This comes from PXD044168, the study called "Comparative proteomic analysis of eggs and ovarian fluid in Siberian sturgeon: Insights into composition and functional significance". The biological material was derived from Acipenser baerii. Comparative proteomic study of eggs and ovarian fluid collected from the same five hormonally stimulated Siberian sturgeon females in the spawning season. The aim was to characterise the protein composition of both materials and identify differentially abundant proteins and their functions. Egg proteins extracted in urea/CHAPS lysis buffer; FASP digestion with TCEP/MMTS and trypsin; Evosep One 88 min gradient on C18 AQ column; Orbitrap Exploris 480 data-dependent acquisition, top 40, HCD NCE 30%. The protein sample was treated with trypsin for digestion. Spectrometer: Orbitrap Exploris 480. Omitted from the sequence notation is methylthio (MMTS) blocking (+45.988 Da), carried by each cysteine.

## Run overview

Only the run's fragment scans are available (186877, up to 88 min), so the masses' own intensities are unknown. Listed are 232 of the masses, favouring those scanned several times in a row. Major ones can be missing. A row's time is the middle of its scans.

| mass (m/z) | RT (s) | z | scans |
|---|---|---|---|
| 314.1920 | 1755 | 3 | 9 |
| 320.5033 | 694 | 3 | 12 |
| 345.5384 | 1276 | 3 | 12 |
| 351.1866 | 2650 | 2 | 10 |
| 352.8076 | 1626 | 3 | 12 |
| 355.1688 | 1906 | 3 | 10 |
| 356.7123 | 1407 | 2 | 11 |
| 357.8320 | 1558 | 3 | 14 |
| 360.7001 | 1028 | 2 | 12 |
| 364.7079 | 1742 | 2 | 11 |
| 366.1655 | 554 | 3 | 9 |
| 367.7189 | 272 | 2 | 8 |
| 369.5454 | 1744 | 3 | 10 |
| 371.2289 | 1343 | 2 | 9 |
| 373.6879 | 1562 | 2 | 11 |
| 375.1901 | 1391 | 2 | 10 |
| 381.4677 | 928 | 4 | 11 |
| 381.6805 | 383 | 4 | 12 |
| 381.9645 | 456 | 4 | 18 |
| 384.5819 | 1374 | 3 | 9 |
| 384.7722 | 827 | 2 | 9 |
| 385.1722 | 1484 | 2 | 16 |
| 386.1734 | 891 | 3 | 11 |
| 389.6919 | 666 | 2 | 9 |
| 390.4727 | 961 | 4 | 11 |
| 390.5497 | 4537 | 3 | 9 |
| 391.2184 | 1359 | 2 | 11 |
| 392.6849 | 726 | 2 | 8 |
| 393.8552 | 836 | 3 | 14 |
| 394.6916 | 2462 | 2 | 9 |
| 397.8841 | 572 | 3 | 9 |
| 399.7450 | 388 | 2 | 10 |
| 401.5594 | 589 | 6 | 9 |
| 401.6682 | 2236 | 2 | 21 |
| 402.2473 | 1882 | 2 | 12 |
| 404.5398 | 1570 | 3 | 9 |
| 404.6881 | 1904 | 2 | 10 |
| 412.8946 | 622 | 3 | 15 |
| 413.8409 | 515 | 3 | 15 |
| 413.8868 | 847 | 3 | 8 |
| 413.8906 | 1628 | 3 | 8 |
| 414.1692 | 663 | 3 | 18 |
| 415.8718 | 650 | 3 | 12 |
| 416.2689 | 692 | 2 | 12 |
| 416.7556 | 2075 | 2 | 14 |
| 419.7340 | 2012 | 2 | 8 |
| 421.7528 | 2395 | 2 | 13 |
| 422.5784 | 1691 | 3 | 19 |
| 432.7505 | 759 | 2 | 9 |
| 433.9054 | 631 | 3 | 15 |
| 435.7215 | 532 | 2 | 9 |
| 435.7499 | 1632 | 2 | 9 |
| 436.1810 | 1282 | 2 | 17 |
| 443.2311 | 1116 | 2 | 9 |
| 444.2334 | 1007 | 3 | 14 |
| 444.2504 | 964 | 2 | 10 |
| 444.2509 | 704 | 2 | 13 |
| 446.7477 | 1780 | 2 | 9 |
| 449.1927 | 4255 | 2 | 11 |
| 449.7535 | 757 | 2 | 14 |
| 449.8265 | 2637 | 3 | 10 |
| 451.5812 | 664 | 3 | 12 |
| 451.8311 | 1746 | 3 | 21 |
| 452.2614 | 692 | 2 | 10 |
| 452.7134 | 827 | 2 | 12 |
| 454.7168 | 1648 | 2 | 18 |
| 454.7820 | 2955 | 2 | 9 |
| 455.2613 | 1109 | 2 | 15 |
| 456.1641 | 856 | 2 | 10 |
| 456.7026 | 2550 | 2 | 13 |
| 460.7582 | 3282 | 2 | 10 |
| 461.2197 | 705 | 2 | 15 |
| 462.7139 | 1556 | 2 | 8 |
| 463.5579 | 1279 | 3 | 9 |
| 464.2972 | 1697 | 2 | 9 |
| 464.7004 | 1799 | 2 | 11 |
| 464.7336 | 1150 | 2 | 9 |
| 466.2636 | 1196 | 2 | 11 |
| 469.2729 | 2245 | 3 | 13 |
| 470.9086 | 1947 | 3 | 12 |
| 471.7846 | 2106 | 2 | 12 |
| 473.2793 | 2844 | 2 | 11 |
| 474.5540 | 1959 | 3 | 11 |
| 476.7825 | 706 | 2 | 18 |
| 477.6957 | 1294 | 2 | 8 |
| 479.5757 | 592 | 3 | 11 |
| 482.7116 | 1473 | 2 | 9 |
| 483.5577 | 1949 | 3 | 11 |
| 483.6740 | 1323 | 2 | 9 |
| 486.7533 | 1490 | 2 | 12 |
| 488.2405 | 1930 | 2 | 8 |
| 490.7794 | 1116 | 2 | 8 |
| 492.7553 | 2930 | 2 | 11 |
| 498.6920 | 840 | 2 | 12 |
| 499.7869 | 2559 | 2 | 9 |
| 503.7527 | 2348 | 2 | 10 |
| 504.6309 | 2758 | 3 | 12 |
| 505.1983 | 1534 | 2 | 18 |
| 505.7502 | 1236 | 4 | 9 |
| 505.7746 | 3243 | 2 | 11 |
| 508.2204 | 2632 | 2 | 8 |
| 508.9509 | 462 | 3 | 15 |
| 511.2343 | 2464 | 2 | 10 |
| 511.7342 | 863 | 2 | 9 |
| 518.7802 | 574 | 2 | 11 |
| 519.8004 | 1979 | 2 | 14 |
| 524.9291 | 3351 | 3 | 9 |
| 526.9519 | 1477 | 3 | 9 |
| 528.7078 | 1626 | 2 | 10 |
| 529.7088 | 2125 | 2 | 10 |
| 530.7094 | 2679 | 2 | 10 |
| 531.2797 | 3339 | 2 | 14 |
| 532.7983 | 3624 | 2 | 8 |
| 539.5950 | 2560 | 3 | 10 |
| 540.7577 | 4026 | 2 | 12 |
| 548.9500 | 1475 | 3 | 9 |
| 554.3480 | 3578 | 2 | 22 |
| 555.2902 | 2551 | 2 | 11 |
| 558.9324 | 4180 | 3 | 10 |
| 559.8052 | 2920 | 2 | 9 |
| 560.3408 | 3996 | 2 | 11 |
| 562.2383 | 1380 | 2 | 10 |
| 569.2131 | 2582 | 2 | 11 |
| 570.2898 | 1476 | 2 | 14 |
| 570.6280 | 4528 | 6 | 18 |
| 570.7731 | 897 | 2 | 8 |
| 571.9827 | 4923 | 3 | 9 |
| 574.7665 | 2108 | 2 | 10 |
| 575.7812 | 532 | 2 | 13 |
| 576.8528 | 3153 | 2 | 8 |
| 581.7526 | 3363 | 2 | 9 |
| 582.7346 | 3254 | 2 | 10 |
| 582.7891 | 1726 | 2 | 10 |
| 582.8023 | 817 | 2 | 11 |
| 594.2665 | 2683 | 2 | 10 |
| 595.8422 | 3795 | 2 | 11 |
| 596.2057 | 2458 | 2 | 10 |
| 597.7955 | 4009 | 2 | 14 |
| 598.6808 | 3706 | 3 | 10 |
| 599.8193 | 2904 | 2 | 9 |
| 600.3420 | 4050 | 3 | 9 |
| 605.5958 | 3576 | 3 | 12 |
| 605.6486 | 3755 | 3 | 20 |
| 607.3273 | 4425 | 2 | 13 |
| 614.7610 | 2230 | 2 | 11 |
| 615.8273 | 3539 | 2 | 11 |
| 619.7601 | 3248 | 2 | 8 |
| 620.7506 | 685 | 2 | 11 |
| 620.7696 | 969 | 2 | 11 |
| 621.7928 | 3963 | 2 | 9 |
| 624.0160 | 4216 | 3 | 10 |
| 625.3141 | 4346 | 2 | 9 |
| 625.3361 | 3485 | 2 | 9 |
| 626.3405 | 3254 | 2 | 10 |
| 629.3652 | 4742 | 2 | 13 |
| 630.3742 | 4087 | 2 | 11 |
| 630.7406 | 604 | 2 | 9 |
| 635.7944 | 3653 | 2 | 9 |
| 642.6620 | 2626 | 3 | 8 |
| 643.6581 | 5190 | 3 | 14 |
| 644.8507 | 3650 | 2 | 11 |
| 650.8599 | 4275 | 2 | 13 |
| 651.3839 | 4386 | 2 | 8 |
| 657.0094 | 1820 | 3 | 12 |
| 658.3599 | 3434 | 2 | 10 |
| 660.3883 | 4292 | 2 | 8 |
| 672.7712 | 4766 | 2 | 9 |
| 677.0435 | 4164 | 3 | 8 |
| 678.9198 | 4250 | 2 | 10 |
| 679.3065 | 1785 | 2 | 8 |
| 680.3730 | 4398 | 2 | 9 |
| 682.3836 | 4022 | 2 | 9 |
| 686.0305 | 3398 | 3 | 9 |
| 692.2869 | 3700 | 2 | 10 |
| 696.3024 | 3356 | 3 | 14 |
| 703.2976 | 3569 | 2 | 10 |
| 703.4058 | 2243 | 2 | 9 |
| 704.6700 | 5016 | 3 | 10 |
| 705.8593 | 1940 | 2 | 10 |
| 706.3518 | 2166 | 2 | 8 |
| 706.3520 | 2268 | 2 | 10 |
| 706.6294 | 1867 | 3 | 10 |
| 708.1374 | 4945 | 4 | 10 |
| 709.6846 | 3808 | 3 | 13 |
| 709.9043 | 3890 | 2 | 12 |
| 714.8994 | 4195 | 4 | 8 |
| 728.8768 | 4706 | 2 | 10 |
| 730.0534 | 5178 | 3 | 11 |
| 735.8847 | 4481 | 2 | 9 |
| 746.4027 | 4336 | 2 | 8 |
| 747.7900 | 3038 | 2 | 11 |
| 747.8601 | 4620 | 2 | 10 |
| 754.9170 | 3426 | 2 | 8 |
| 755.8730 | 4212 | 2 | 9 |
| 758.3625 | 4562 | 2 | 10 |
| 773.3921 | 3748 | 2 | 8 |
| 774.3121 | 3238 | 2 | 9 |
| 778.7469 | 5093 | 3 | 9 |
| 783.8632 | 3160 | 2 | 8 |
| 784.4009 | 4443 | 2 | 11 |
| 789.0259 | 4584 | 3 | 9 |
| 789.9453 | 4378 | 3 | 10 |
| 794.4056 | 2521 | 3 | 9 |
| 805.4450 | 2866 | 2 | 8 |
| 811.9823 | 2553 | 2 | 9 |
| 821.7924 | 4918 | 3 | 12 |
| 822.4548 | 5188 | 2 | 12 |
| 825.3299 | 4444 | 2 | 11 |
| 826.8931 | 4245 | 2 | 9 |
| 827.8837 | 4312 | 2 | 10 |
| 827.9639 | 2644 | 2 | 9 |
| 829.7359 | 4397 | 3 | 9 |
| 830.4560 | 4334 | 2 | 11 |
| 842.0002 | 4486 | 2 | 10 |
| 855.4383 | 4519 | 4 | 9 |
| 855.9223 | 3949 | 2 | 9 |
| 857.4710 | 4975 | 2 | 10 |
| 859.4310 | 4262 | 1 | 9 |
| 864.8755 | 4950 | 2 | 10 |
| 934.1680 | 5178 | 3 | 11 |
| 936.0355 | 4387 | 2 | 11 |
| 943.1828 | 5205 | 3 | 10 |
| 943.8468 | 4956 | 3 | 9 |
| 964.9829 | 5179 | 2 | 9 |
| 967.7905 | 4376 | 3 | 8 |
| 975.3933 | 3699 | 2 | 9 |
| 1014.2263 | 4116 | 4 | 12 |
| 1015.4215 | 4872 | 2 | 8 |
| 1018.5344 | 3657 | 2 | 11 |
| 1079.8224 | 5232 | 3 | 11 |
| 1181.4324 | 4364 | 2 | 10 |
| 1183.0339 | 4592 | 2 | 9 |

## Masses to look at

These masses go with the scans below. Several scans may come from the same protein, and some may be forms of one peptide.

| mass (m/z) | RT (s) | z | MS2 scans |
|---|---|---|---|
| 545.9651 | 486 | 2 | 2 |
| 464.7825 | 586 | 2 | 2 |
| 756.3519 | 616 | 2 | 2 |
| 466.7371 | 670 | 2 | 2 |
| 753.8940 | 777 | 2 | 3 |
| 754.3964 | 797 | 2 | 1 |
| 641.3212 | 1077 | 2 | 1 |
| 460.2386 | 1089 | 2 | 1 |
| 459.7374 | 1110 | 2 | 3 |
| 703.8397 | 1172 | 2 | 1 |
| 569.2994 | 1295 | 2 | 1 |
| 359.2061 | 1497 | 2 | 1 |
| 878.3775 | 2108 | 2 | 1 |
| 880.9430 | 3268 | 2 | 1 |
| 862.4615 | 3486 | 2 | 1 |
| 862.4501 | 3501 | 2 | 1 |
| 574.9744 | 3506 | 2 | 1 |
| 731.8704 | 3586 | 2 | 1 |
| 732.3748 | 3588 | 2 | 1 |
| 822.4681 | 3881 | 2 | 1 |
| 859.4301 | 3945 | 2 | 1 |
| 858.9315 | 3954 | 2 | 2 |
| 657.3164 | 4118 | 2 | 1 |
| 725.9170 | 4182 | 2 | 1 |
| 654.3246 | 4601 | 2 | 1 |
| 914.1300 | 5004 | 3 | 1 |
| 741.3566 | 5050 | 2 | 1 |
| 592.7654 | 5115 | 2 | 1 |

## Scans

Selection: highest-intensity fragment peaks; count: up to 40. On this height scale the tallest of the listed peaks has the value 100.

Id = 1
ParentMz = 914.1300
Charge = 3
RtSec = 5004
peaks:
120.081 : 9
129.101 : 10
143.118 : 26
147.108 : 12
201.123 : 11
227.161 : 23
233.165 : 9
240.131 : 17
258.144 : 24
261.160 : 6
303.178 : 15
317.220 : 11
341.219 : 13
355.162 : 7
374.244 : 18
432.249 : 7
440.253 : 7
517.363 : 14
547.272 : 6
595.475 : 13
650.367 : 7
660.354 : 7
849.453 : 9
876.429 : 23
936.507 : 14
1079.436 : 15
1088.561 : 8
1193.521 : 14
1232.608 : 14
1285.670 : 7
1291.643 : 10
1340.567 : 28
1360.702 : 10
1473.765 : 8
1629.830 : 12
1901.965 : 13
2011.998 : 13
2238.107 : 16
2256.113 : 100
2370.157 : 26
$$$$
Peptide: GISLNPEQWNQLKDQISEIDDAVK, firm, 99%
Fragment annotation:
ion	m/z
y3	317.220
y4	432.249
y5	547.272
y6	660.354
y8	876.429
y11	1232.608
y12	1360.702
y13	1473.765
y16	1901.965
y19	2256.113
y20	2370.157
b3	258.144
y1-H2O	129.101
y15-H2O++	849.453
y17-H2O	2011.998
y19-H2O	2238.107
b3-H2O	240.131
b19-H2O++	1088.561
a2	143.118
int IS	201.123
int PEQ	355.162

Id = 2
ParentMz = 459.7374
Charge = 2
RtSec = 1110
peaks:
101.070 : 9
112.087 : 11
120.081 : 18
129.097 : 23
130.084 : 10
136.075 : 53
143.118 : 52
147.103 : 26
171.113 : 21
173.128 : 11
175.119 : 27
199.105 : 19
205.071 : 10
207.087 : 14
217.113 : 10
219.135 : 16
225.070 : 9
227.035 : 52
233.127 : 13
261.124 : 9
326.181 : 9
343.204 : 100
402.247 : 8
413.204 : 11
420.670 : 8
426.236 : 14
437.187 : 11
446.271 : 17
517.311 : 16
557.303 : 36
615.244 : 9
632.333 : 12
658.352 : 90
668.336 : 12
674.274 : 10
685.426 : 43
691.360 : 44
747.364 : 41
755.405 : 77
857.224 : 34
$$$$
Peptide: YPTVDPAR, firm, 99%
Fragment annotation:
ion	m/z
y1	175.119
y5	557.303
y6	658.352
y7	755.405
b2	261.124
y3-NH3	326.181
a2	233.127
int PTVD	413.204
imm. R-NH3	112.087
imm. Y	136.075

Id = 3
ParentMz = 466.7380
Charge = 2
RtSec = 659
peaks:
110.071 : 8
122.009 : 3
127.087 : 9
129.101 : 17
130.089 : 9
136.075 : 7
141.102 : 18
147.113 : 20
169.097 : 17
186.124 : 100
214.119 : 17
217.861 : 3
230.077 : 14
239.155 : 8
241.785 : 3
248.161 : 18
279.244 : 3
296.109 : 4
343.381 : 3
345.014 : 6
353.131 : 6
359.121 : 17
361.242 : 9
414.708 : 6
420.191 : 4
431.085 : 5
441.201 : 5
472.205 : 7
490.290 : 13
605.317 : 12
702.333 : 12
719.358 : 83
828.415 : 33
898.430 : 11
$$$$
Peptide: NVNDELTK, firm, 99%
Fragment annotation:
ion	m/z
y1	147.113
y2	248.161
y3	361.242
y4	490.290
y5	605.317
y6	719.358
b2	214.119
y1-H2O	129.101
y6-NH3	702.333
a2	186.124
int ND	230.077
int NDE	359.121
int NDEL	472.205

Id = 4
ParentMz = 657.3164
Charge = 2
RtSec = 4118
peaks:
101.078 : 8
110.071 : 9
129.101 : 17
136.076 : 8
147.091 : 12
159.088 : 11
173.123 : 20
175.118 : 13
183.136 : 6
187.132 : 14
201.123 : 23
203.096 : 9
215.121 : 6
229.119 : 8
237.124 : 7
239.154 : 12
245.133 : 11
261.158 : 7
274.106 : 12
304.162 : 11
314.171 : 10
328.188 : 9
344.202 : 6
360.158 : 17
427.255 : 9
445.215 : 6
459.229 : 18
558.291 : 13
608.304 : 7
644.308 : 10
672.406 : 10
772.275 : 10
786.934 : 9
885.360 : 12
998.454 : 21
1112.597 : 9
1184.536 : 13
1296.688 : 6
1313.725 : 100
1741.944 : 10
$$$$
Peptide: KWLLGFCDER picked at isotope +1, good, 90%
Fragment annotation:
ion	m/z
y1	175.118
y2	304.162
y6	772.275
y7	885.360
y8	998.454
y9	1184.536

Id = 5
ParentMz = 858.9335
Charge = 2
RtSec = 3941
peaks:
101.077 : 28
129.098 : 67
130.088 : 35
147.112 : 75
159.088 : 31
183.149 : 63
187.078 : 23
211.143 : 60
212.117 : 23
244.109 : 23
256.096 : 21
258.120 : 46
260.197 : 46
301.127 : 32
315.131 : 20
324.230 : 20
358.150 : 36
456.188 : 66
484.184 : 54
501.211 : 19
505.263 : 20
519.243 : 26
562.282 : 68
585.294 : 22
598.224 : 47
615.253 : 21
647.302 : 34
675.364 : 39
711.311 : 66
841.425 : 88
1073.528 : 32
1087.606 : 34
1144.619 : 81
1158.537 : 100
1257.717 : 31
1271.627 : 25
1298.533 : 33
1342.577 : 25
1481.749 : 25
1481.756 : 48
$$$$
Peptide: DSAGELGGELLLGGVDSK, good, 90%
Fragment annotation:
ion	m/z
y1	147.112
y5	505.263
y6	562.282
y7	675.364
y11	1087.606
y12	1144.619
y13	1257.717
y1-NH3	130.088
b3-H2O	256.096

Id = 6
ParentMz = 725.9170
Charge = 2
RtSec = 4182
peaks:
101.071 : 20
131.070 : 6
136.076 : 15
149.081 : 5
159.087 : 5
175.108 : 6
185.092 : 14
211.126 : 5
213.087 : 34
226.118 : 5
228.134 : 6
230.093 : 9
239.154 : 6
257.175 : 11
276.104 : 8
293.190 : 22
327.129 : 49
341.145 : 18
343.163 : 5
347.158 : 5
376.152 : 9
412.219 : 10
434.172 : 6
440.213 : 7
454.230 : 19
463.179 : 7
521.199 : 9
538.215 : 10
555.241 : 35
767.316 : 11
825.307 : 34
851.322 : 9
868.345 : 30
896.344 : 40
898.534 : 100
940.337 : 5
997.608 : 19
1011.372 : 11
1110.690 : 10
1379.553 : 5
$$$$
Peptide: DPQLVPILVETAR, good, 90%
Fragment annotation:
ion	m/z
y8	898.534
y9	997.608
y10	1110.690
b2	213.087
b3	341.145
b4	454.230
a2	185.092
imm. Q	101.071

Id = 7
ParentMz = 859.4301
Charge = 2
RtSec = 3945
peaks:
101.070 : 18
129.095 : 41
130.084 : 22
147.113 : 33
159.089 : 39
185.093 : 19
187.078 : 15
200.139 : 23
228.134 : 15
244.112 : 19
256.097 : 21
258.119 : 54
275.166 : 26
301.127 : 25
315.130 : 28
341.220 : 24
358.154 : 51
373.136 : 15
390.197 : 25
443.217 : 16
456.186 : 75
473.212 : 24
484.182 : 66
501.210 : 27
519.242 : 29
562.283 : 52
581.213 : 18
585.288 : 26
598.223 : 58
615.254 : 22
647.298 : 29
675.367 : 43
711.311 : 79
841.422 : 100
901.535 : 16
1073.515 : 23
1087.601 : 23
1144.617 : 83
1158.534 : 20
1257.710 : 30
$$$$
Peptide: DSAGELGGELLLGGVDSK picked at isotope +1, good, 90%
Fragment annotation:
ion	m/z
y1	147.113
y6	562.283
y7	675.367
y9	901.535
y11	1087.601
y12	1144.617
y13	1257.710
y1-NH3	130.084
int LGG	228.134
int LLGG	341.220

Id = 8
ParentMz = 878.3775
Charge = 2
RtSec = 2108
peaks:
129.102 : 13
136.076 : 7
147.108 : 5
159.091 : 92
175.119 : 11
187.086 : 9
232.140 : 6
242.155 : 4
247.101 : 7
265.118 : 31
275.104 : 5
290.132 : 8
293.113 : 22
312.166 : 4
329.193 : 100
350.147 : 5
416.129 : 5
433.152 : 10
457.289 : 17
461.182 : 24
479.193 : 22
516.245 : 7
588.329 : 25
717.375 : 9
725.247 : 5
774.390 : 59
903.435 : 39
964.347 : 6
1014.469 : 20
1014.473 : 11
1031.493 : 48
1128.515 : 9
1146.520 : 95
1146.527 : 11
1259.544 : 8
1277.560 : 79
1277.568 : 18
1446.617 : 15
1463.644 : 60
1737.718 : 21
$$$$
Peptide: EYWMDQEGEMKPGR, firm, 99%
Fragment annotation:
ion	m/z
y1	175.119
y2	232.140
y3	329.193
y4	457.289
y5	588.329
y6	717.375
y7	774.390
y8	903.435
y9	1031.493
y9++	516.245
y10	1146.520
y11	1277.560
y12	1463.644
b2	293.113
b3	479.193
y3-NH3	312.166
y9-NH3	1014.469
y10-H2O	1128.515
y11-H2O	1259.544
y12-NH3	1446.617
b2-H2O	275.104
b3-H2O	461.182
b7-H2O	964.347
a2	265.118
int YW	350.147
int WMD	433.152
imm. Y	136.076
imm. W	159.091

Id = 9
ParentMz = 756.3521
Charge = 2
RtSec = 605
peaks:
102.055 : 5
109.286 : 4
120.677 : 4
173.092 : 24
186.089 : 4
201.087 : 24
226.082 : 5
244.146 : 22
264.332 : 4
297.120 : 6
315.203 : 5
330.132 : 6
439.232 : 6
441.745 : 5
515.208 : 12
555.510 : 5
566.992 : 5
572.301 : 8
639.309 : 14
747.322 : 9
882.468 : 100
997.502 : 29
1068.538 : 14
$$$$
Peptide: AEENADPNVQEAPK, firm, 99%
Fragment annotation:
ion	m/z
y3	315.203
y5	572.301
y8	882.468
y8++	441.745
y9	997.502
y10	1068.538
b2	201.087
b3	330.132
b5	515.208
a2	173.092
int NA	186.089
int PNVQ	439.232
int PNVQEA	639.309
imm. E	102.055

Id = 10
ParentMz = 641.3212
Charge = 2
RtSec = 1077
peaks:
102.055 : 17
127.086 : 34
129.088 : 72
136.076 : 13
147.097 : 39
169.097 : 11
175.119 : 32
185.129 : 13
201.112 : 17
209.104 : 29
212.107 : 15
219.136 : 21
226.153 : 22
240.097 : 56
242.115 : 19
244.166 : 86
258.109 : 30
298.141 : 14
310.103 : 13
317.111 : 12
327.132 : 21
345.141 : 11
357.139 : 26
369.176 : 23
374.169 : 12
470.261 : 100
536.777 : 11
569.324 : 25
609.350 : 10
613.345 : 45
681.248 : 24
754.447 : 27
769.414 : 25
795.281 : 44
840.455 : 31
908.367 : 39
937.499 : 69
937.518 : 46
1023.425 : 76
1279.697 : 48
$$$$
Peptide: EQSPAEAVPEPK, firm, 99%
Fragment annotation:
ion	m/z
y2	244.166
y4	470.261
y7	769.414
y8	840.455
y9	937.499
b2	258.109
b3	345.141
y2-H2O	226.153
b2-H2O	240.097
b3-H2O	327.132
a1	102.055
int PAE	298.141
int PAEA	369.176

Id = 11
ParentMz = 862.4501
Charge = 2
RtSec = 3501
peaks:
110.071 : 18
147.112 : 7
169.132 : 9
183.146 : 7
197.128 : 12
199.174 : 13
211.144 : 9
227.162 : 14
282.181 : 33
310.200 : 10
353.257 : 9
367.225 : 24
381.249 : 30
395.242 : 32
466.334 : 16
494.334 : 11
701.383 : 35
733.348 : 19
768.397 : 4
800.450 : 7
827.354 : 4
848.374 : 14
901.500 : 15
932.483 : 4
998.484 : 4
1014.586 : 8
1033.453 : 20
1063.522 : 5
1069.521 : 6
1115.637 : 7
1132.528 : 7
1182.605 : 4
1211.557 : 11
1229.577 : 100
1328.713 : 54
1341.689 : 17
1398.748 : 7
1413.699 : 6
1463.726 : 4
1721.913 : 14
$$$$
Peptide: VSAHPPTLEMVTEALK picked at isotope +1, tentative, 50%; alternatively another sequence or form, tentative, 50%
Fragment annotation:
ion	m/z
y1	147.112
y12	1328.713
b9	932.483
b10	1063.522
b14	1463.726
imm. H	110.071

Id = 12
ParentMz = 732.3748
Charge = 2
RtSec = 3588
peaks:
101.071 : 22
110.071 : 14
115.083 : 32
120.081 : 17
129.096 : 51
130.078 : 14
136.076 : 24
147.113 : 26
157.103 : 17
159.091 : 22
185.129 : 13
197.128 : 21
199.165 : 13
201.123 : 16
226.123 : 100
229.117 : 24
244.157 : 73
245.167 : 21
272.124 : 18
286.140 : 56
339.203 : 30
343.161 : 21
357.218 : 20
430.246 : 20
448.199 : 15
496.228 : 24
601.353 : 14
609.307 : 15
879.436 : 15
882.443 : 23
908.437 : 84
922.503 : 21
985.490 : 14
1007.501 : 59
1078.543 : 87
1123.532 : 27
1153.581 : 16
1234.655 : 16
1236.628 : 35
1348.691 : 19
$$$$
Peptide: LDGVAVGNQLSLCK picked at isotope +1, firm, 99%
Fragment annotation:
ion	m/z
y1	147.113
y4	496.228
y5	609.307
y8	908.437
y9	1007.501
y10	1078.543
b2	229.117
b3	286.140
a2	201.123
int DGV	272.124
int DGVA	343.161
imm. Q	101.071

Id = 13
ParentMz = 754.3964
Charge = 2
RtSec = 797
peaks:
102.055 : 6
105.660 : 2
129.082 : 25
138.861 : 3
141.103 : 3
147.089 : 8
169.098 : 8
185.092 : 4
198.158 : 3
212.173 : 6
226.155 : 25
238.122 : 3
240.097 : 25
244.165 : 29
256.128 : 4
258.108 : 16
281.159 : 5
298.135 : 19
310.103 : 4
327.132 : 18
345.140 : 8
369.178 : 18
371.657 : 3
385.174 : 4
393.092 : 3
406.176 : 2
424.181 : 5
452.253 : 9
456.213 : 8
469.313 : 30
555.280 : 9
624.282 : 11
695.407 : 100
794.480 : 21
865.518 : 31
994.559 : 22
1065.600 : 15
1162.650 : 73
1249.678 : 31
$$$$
Peptide: EQSPAEAVPEPKPK picked at isotope +1, firm, 99%
Fragment annotation:
ion	m/z
y2	244.165
y4	469.313
y6	695.407
y7	794.480
y8	865.518
y9	994.559
y10	1065.600
y11	1162.650
y12	1249.678
b2	258.108
b3	345.140
y2-H2O	226.155
b2-H2O	240.097
b3-H2O	327.132
b4-H2O	424.181
a1	102.055
int PA-CO	141.103
int PA	169.098
int SP	185.092
int SPA	256.128
int PAEA	369.178
int SPAE	385.174
int PEPK	452.253

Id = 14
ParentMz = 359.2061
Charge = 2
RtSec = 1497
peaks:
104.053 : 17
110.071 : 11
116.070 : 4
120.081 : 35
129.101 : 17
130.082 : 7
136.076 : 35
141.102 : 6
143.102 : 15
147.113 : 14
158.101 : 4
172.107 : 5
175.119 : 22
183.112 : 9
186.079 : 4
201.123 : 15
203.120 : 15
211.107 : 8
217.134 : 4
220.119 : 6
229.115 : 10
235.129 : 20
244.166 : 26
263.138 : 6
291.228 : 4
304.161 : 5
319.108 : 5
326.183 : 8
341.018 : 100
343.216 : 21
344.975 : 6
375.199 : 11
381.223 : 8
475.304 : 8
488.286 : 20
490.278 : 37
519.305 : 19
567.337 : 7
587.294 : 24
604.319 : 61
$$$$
Peptide: no peptide assigned

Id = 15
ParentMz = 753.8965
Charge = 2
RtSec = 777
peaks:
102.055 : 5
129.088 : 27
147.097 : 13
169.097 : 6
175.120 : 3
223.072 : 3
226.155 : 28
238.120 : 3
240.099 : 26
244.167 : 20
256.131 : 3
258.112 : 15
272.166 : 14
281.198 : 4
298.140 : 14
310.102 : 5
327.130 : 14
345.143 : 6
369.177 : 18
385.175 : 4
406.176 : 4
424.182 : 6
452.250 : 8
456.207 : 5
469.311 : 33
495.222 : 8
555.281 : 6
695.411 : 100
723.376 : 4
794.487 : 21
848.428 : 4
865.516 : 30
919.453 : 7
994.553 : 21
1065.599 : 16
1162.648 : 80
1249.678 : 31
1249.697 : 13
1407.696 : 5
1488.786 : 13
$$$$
Against scan 10, the neutral mass is about 225.15 Da heavier. Shared peaks include scan 10's b2, b3 and y2. Moved by the same mass: scan 10's y4 to 695.411 (y6 here), y7 to 994.553 (y9 here), y8 to 1065.599 (y10 here), y9 to 1162.648 (y11 here).
Peptide: EQSPAEAVPEPKPK, firm, 99%
Fragment annotation:
ion	m/z
y2	244.167
y4	469.311
y6	695.411
y7	794.487
y8	865.516
y9	994.553
y10	1065.599
y11	1162.648
y12	1249.678
b2	258.112
b3	345.143
y2-H2O	226.155
b2-H2O	240.099
b3-H2O	327.130
b4-H2O	424.182
b5-H2O	495.222
a1	102.055
int PA	169.097
int SPA-H2O	238.120
int SPA	256.131
int PAE	298.140
int PAEA	369.177
int SPAE	385.175
int PEPK	452.250

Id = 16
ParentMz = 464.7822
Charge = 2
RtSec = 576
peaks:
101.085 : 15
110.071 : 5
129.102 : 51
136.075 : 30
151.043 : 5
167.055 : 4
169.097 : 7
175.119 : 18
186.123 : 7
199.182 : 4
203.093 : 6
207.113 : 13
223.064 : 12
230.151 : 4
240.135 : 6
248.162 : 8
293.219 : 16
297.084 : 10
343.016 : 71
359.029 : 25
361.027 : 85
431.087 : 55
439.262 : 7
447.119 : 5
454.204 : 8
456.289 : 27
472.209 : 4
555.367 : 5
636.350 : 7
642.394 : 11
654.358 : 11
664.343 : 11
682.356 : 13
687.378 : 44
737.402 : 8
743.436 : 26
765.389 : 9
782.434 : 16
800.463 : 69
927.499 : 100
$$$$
Peptide: KGTSVPAIR, firm, 99%
Fragment annotation:
ion	m/z
y1	175.119
y4	456.289
y5	555.367
y6	642.394
y7	743.436
y8	800.463
b2	186.123
y4-NH3	439.262
b2-NH3	169.097

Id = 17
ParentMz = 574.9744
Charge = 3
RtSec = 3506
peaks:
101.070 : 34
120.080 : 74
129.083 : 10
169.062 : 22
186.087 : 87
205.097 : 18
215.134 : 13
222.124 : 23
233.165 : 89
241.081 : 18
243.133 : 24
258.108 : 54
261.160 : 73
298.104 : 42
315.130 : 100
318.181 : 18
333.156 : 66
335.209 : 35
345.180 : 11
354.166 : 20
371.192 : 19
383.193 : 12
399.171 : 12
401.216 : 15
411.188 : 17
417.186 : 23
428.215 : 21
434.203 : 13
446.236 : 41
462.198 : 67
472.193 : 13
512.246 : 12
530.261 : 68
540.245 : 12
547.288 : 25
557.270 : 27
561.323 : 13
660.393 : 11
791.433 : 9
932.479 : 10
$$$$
Peptide: VSAHPPTLEMVTEALK, tentative, 60%; alternatively another sequence or form, tentative, 40%
Fragment annotation:
ion	m/z
y5	561.323
y6	660.393
y7	791.433
b9	932.479
y4-NH3++	222.124

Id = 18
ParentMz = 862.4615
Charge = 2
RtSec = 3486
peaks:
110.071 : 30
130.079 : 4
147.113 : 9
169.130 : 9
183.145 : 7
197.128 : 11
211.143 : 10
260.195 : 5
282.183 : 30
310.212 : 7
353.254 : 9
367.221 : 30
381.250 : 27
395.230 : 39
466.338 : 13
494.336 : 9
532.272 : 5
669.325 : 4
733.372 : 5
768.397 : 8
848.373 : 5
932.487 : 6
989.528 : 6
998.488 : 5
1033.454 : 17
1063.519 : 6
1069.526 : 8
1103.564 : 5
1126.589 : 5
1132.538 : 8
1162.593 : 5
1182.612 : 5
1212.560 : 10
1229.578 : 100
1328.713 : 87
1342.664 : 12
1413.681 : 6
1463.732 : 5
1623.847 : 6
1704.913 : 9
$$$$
Peptide: VSAHPPTLEMVTEALK picked at isotope +1, fair, 80%; alternatively another sequence or form, speculative, 20%
Fragment annotation:
ion	m/z
y1	147.113
y2	260.195
y12	1328.713
y15	1623.847
b9	932.487
b10	1063.519
b10++	532.272
b11	1162.593
b14	1463.732
int PPTLEM	669.325
imm. H	110.071

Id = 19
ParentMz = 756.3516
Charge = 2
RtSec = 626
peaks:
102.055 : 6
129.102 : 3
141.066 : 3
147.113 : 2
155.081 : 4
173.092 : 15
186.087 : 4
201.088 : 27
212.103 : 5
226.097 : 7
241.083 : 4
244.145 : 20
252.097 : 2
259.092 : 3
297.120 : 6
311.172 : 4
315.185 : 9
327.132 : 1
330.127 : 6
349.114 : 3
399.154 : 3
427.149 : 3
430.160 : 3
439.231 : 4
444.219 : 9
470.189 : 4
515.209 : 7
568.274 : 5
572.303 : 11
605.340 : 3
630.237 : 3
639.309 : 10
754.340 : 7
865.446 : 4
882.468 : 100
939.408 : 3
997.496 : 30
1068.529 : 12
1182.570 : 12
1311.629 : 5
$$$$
The same precursor as scan 9 and at about the same time. Shared peaks include scan 9's b2, b3, b5, y5, y8, y9 and y10.
Peptide: AEENADPNVQEAPK, firm, 99%
Fragment annotation:
ion	m/z
y1	147.113
y5	572.303
y8	882.468
y9	997.496
y10	1068.529
y11	1182.570
y12	1311.629
b2	201.088
b3	330.127
b5	515.209
b6	630.237
y1-H2O	129.102
y8-NH3	865.446
b4-NH3	427.149
a2	173.092
int NA	186.087
int PN	212.103
int EE-H2O	241.083
int EE	259.092
int PNV	311.172
int DPN	327.132
int ENAD	430.160
int PNVQ	439.231
int PNVQE	568.274
int PNVQEA	639.309
imm. E	102.055

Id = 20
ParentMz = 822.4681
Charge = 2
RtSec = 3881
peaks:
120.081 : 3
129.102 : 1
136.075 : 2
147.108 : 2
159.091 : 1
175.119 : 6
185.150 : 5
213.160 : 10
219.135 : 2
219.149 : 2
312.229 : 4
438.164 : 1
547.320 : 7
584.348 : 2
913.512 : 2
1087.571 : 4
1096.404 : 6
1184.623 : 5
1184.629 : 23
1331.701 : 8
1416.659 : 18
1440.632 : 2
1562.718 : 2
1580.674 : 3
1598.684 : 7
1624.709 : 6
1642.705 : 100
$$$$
Peptide: VLVFPSSSELGPALAR picked at isotope +1, good, 90%
Fragment annotation:
ion	m/z
y1	175.119
y6	584.348
y9	913.512
y11	1087.571
y12	1184.629
y13	1331.701
b2	213.160
b3	312.229
imm. F	120.081

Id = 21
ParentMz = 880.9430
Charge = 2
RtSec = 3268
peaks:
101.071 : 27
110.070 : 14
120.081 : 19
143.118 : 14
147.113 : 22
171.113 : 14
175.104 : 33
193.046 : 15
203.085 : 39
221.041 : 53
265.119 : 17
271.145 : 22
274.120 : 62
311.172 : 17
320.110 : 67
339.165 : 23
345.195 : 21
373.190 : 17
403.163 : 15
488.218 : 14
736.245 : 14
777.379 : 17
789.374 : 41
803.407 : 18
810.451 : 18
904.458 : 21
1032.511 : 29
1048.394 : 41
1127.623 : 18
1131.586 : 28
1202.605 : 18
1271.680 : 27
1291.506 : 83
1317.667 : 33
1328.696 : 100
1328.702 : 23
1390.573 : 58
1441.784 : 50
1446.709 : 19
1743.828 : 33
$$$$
Peptide: CAVIGGSGFLGQHLVEK, good, 90%
Fragment annotation:
ion	m/z
y1	147.113
y7	810.451
y10	1127.623
y12	1271.680
y13	1328.696
y14	1441.784
b2	221.041
b3	320.110
a2	193.046
imm. Q	101.071
imm. H	110.070
imm. F	120.081

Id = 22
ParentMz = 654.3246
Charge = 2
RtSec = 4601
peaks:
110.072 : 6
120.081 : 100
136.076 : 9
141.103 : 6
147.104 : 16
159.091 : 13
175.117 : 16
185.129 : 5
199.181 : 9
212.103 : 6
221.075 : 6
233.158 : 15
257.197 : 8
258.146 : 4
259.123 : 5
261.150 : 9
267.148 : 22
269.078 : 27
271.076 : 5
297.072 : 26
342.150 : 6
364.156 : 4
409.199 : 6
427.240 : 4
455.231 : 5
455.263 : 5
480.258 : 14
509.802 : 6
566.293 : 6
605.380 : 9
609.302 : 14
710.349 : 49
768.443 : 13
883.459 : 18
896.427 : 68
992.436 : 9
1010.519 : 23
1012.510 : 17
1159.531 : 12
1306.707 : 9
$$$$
Peptide: FFEDYGLFIR picked at isotope +1, good, 85%; alternatively another sequence or form, speculative, 15%
Fragment annotation:
ion	m/z
y1	175.117
y5	605.380
y6	768.443
y7	883.459
y8	1012.510
a2	267.148
imm. F	120.081
imm. Y	136.076

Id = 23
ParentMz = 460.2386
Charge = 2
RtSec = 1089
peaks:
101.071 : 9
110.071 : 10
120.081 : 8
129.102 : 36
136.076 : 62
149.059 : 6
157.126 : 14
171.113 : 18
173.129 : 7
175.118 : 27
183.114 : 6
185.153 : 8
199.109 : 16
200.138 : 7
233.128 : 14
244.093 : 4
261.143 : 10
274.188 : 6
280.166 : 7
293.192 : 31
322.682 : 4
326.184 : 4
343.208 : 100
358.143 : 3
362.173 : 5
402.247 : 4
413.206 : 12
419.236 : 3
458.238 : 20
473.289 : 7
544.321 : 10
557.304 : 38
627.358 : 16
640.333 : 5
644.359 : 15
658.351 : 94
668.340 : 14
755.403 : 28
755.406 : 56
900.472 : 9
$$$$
Peptide: YPTVDPAR picked at isotope +1, firm, 99%
Fragment annotation:
ion	m/z
y1	175.118
y3	343.208
y4	458.238
y5	557.304
y6	658.351
y7	755.403
b3	362.173
y3-NH3	326.184
a2	233.128
int PT-CO	171.113
int PT	199.109
imm. Y	136.076

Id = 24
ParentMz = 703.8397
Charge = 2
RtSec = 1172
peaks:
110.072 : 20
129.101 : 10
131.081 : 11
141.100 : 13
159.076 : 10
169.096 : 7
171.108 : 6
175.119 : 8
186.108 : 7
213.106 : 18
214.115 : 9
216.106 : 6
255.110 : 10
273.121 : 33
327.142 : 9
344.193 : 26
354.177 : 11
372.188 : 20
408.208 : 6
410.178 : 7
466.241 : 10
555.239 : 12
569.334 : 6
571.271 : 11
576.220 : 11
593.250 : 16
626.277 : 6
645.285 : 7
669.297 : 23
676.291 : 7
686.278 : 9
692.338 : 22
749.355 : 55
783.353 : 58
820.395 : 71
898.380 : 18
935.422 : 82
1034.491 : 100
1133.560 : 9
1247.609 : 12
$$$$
Peptide: SAGGVVDAGPEYQR picked at isotope +1, firm, 99%
Fragment annotation:
ion	m/z
y1	175.119
y3	466.241
y5	692.338
y6	749.355
y7	820.395
y8	935.422
y9	1034.491
y10	1133.560
y12	1247.609
b2	159.076
b4	273.121
b5	372.188
b4-H2O	255.110
b5-H2O	354.177
a2	131.081
a5	344.193

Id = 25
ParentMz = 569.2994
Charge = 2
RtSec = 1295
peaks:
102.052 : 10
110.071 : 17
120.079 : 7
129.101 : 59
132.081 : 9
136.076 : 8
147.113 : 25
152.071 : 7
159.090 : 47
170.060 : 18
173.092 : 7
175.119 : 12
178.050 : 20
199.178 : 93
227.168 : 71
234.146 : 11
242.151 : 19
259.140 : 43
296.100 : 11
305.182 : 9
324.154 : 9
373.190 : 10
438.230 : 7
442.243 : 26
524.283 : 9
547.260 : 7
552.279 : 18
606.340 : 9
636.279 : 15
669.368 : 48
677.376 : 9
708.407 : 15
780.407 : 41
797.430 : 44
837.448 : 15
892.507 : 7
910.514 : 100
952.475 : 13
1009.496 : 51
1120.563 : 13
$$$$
Peptide: KGDEALFTTR, firm, 99%
Fragment annotation:
ion	m/z
y1	175.119
y4	524.283
y6	708.407
y7	837.448
y8	952.475
y9	1009.496
y2-NH3	259.140
imm. F	120.079

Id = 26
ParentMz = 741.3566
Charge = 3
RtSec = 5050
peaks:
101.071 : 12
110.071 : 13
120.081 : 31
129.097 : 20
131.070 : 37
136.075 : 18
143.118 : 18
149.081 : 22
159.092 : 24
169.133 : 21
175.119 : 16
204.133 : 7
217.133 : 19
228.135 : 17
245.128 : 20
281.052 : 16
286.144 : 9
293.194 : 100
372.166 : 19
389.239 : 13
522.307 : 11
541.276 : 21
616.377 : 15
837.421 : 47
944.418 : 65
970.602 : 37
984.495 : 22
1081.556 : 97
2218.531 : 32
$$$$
Peptide: AYHITNDEPVPFWEFLSR picked at isotope +1, fair, 75%; alternatively AYHITN[Deamidated]DEPVPFWEFLSR, speculative, 15%
Fragment annotation for the first candidate:
ion	m/z
y1	175.119
y4	522.307
y6	837.421
y7	984.495
y8	1081.556
y8++	541.276
b3	372.166
b8	944.418
y2-NH3	245.128
imm. H	110.071
imm. F	120.081
imm. Y	136.075
imm. W	159.092

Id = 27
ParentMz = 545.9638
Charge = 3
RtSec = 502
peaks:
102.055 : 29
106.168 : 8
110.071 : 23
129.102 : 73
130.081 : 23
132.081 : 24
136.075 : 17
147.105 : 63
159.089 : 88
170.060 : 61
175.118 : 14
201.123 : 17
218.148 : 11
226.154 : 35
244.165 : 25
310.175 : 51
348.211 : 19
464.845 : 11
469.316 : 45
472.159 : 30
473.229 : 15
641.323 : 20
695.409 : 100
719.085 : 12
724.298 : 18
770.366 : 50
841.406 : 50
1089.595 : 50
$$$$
Peptide: KEQSPAEAVPEPKPK picked at isotope +1, firm, 99%
Fragment annotation:
ion	m/z
y2	244.165
y4	469.316
y6	695.409
y6++	348.211
b4	473.229
b6	641.323
b7	770.366
b8	841.406
y1-H2O	129.102
y2-H2O	226.154
imm. E	102.055

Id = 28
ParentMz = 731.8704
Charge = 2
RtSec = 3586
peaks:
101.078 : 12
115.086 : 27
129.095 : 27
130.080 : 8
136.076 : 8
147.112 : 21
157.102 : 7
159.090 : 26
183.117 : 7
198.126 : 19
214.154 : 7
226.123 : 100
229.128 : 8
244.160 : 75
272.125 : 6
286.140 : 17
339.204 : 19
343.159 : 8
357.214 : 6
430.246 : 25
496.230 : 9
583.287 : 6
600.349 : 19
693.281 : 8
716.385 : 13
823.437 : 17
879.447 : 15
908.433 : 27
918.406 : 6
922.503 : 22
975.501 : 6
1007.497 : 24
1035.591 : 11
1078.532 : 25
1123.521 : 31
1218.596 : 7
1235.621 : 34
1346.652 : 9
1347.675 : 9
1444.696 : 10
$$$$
Peptide: LDGVAVGNQLSLCK, good, 90%
Fragment annotation:
ion	m/z
y1	147.112
y4	496.230
y8	908.433
y9	1007.497
y10	1078.532
b3	286.140

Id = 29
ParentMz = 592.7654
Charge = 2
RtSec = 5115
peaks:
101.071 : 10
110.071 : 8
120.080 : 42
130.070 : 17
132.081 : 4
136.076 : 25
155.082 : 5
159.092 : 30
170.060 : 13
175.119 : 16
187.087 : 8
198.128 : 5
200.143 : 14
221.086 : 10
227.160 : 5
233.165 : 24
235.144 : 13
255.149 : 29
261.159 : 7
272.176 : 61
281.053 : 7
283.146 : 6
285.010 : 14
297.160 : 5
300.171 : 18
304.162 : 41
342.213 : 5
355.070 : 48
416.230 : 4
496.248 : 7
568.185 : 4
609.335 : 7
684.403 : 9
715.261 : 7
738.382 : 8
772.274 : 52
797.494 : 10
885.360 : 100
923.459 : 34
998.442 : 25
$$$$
Peptide: WLLGFCDER, firm, 99%
Fragment annotation:
ion	m/z
y1	175.119
y2	304.162
y4	568.185
y5	715.261
y6	772.274
y7	885.360
y8	998.442
b2	300.171
a2	272.176
imm. F	120.080
imm. W	159.092

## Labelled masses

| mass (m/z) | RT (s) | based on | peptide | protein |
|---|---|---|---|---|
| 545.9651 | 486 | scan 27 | KEQSPAEAVPEPKPK picked at isotope +1 | Intraflagellar transport protein 122 homolog (A0A662YMH7) |
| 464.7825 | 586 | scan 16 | KGTSVPAIR | Intraflagellar transport protein 122 homolog (A0A662YMH7) |
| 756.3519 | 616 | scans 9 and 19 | AEENADPNVQEAPK | Intraflagellar transport protein 122 homolog (A0A662YMH7) |
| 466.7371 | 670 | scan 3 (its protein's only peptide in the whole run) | NVNDELTK | ATP synthase peripheral stalk subunit F6, mitochondrial (A0A444TWQ0) (rests on one peptide) |
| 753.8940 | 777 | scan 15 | EQSPAEAVPEPKPK | Intraflagellar transport protein 122 homolog (A0A662YMH7) |
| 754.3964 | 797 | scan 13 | EQSPAEAVPEPKPK picked at isotope +1 | Intraflagellar transport protein 122 homolog (A0A662YMH7) |
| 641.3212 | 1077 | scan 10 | EQSPAEAVPEPK | Intraflagellar transport protein 122 homolog (A0A662YMH7) |
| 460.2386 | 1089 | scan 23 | YPTVDPAR picked at isotope +1 | Intraflagellar transport protein 122 homolog (A0A662YMH7) |
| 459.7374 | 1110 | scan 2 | YPTVDPAR | Intraflagellar transport protein 122 homolog (A0A662YMH7) |
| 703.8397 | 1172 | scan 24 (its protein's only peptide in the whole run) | SAGGVVDAGPEYQR picked at isotope +1 | ATP synthase peripheral stalk subunit F6, mitochondrial (A0A444TWQ0) (rests on one peptide) |
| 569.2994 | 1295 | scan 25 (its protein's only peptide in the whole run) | KGDEALFTTR | Translocation protein SEC62 (A0A662YY92) (rests on one peptide) |
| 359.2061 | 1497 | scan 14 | unlabelled | - |
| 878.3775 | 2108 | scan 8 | EYWMDQEGEMKPGR | SUB1 |
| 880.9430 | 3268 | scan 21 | CAVIGGSGFLGQHLVEK | NSDHL |
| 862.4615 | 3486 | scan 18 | VSAHPPTLEMVTEALK picked at isotope +1 (uncertain) | Intraflagellar transport protein 122 homolog (A0A662YMH7), if the peptide is right |
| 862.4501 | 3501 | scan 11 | VSAHPPTLEMVTEALK picked at isotope +1 (uncertain) | Intraflagellar transport protein 122 homolog (A0A662YMH7), if the peptide is right |
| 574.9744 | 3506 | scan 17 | VSAHPPTLEMVTEALK (uncertain) | Intraflagellar transport protein 122 homolog (A0A662YMH7), if the peptide is right |
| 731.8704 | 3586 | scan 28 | LDGVAVGNQLSLCK | ctsd |
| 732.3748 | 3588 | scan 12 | LDGVAVGNQLSLCK picked at isotope +1 | ctsd |
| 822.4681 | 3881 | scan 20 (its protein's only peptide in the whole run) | VLVFPSSSELGPALAR picked at isotope +1 | Pgls (rests on one peptide) |
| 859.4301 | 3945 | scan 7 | DSAGELGGELLLGGVDSK picked at isotope +1 | ctsd |
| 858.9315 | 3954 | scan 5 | DSAGELGGELLLGGVDSK | ctsd |
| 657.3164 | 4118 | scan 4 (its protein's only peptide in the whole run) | KWLLGFCDER picked at isotope +1 | Pgls (rests on one peptide) |
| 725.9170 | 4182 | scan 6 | DPQLVPILVETAR | NSDHL |
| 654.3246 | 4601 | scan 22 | FFEDYGLFIR picked at isotope +1 | Heat shock protein 75 kDa, mitochondrial (A0A444UF83) |
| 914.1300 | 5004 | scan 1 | GISLNPEQWNQLKDQISEIDDAVK | SUB1 |
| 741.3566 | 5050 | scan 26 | AYHITNDEPVPFWEFLSR picked at isotope +1 (uncertain) | NSDHL |
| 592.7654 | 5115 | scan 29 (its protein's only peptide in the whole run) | WLLGFCDER | Pgls (rests on one peptide) |

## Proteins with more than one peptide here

- Scans 1 and 8: 2 peptides of Activated RNA polymerase II transcriptional coactivator p15 (SUB1, A0AAD8GLP8, Acipenser oxyrinchus). These scans cover residues 88-101 and 103-126 of its 128 residues.
- Scans 2, 9, 10, 13, 15, 16, 19, 23 and 27: 6 peptides of Intraflagellar transport protein 122 homolog (EOD39_14182, A0A662YMH7, Acipenser ruthenus). These scans cover residues 696-704, 711-718, 767-780 and 857-871 of its 917 residues. Scans 11, 17 and 18 may belong here too.
- Scans 3 and 24: 2 peptides of ATP synthase peripheral stalk subunit F6, mitochondrial (EOD39_3061, A0A444TWQ0, Acipenser ruthenus). These scans cover residues 58-79 of its 422 residues.
- Scans 4, 20 and 29: 3 peptides of 6-phosphogluconolactonase (Pgls, A0AAD8CCT3, Acipenser oxyrinchus). These scans cover residues 8-23 and 67-76 of its 192 residues.
- Scans 5, 7, 12 and 28: 2 peptides of Cathepsin D-like (ctsd, A0AAD8CIK5, Acipenser oxyrinchus). These scans cover residues 230-247 and 268-281 of its 404 residues.
- Scans 6, 21 and 26: 3 peptides of Sterol-4-alpha-carboxylate 3-dehydrogenase, decarboxylating (NSDHL, A0AAD8DDT8, Acipenser oxyrinchus). These scans cover residues 83-99, 251-263 and 307-324 of its 416 residues.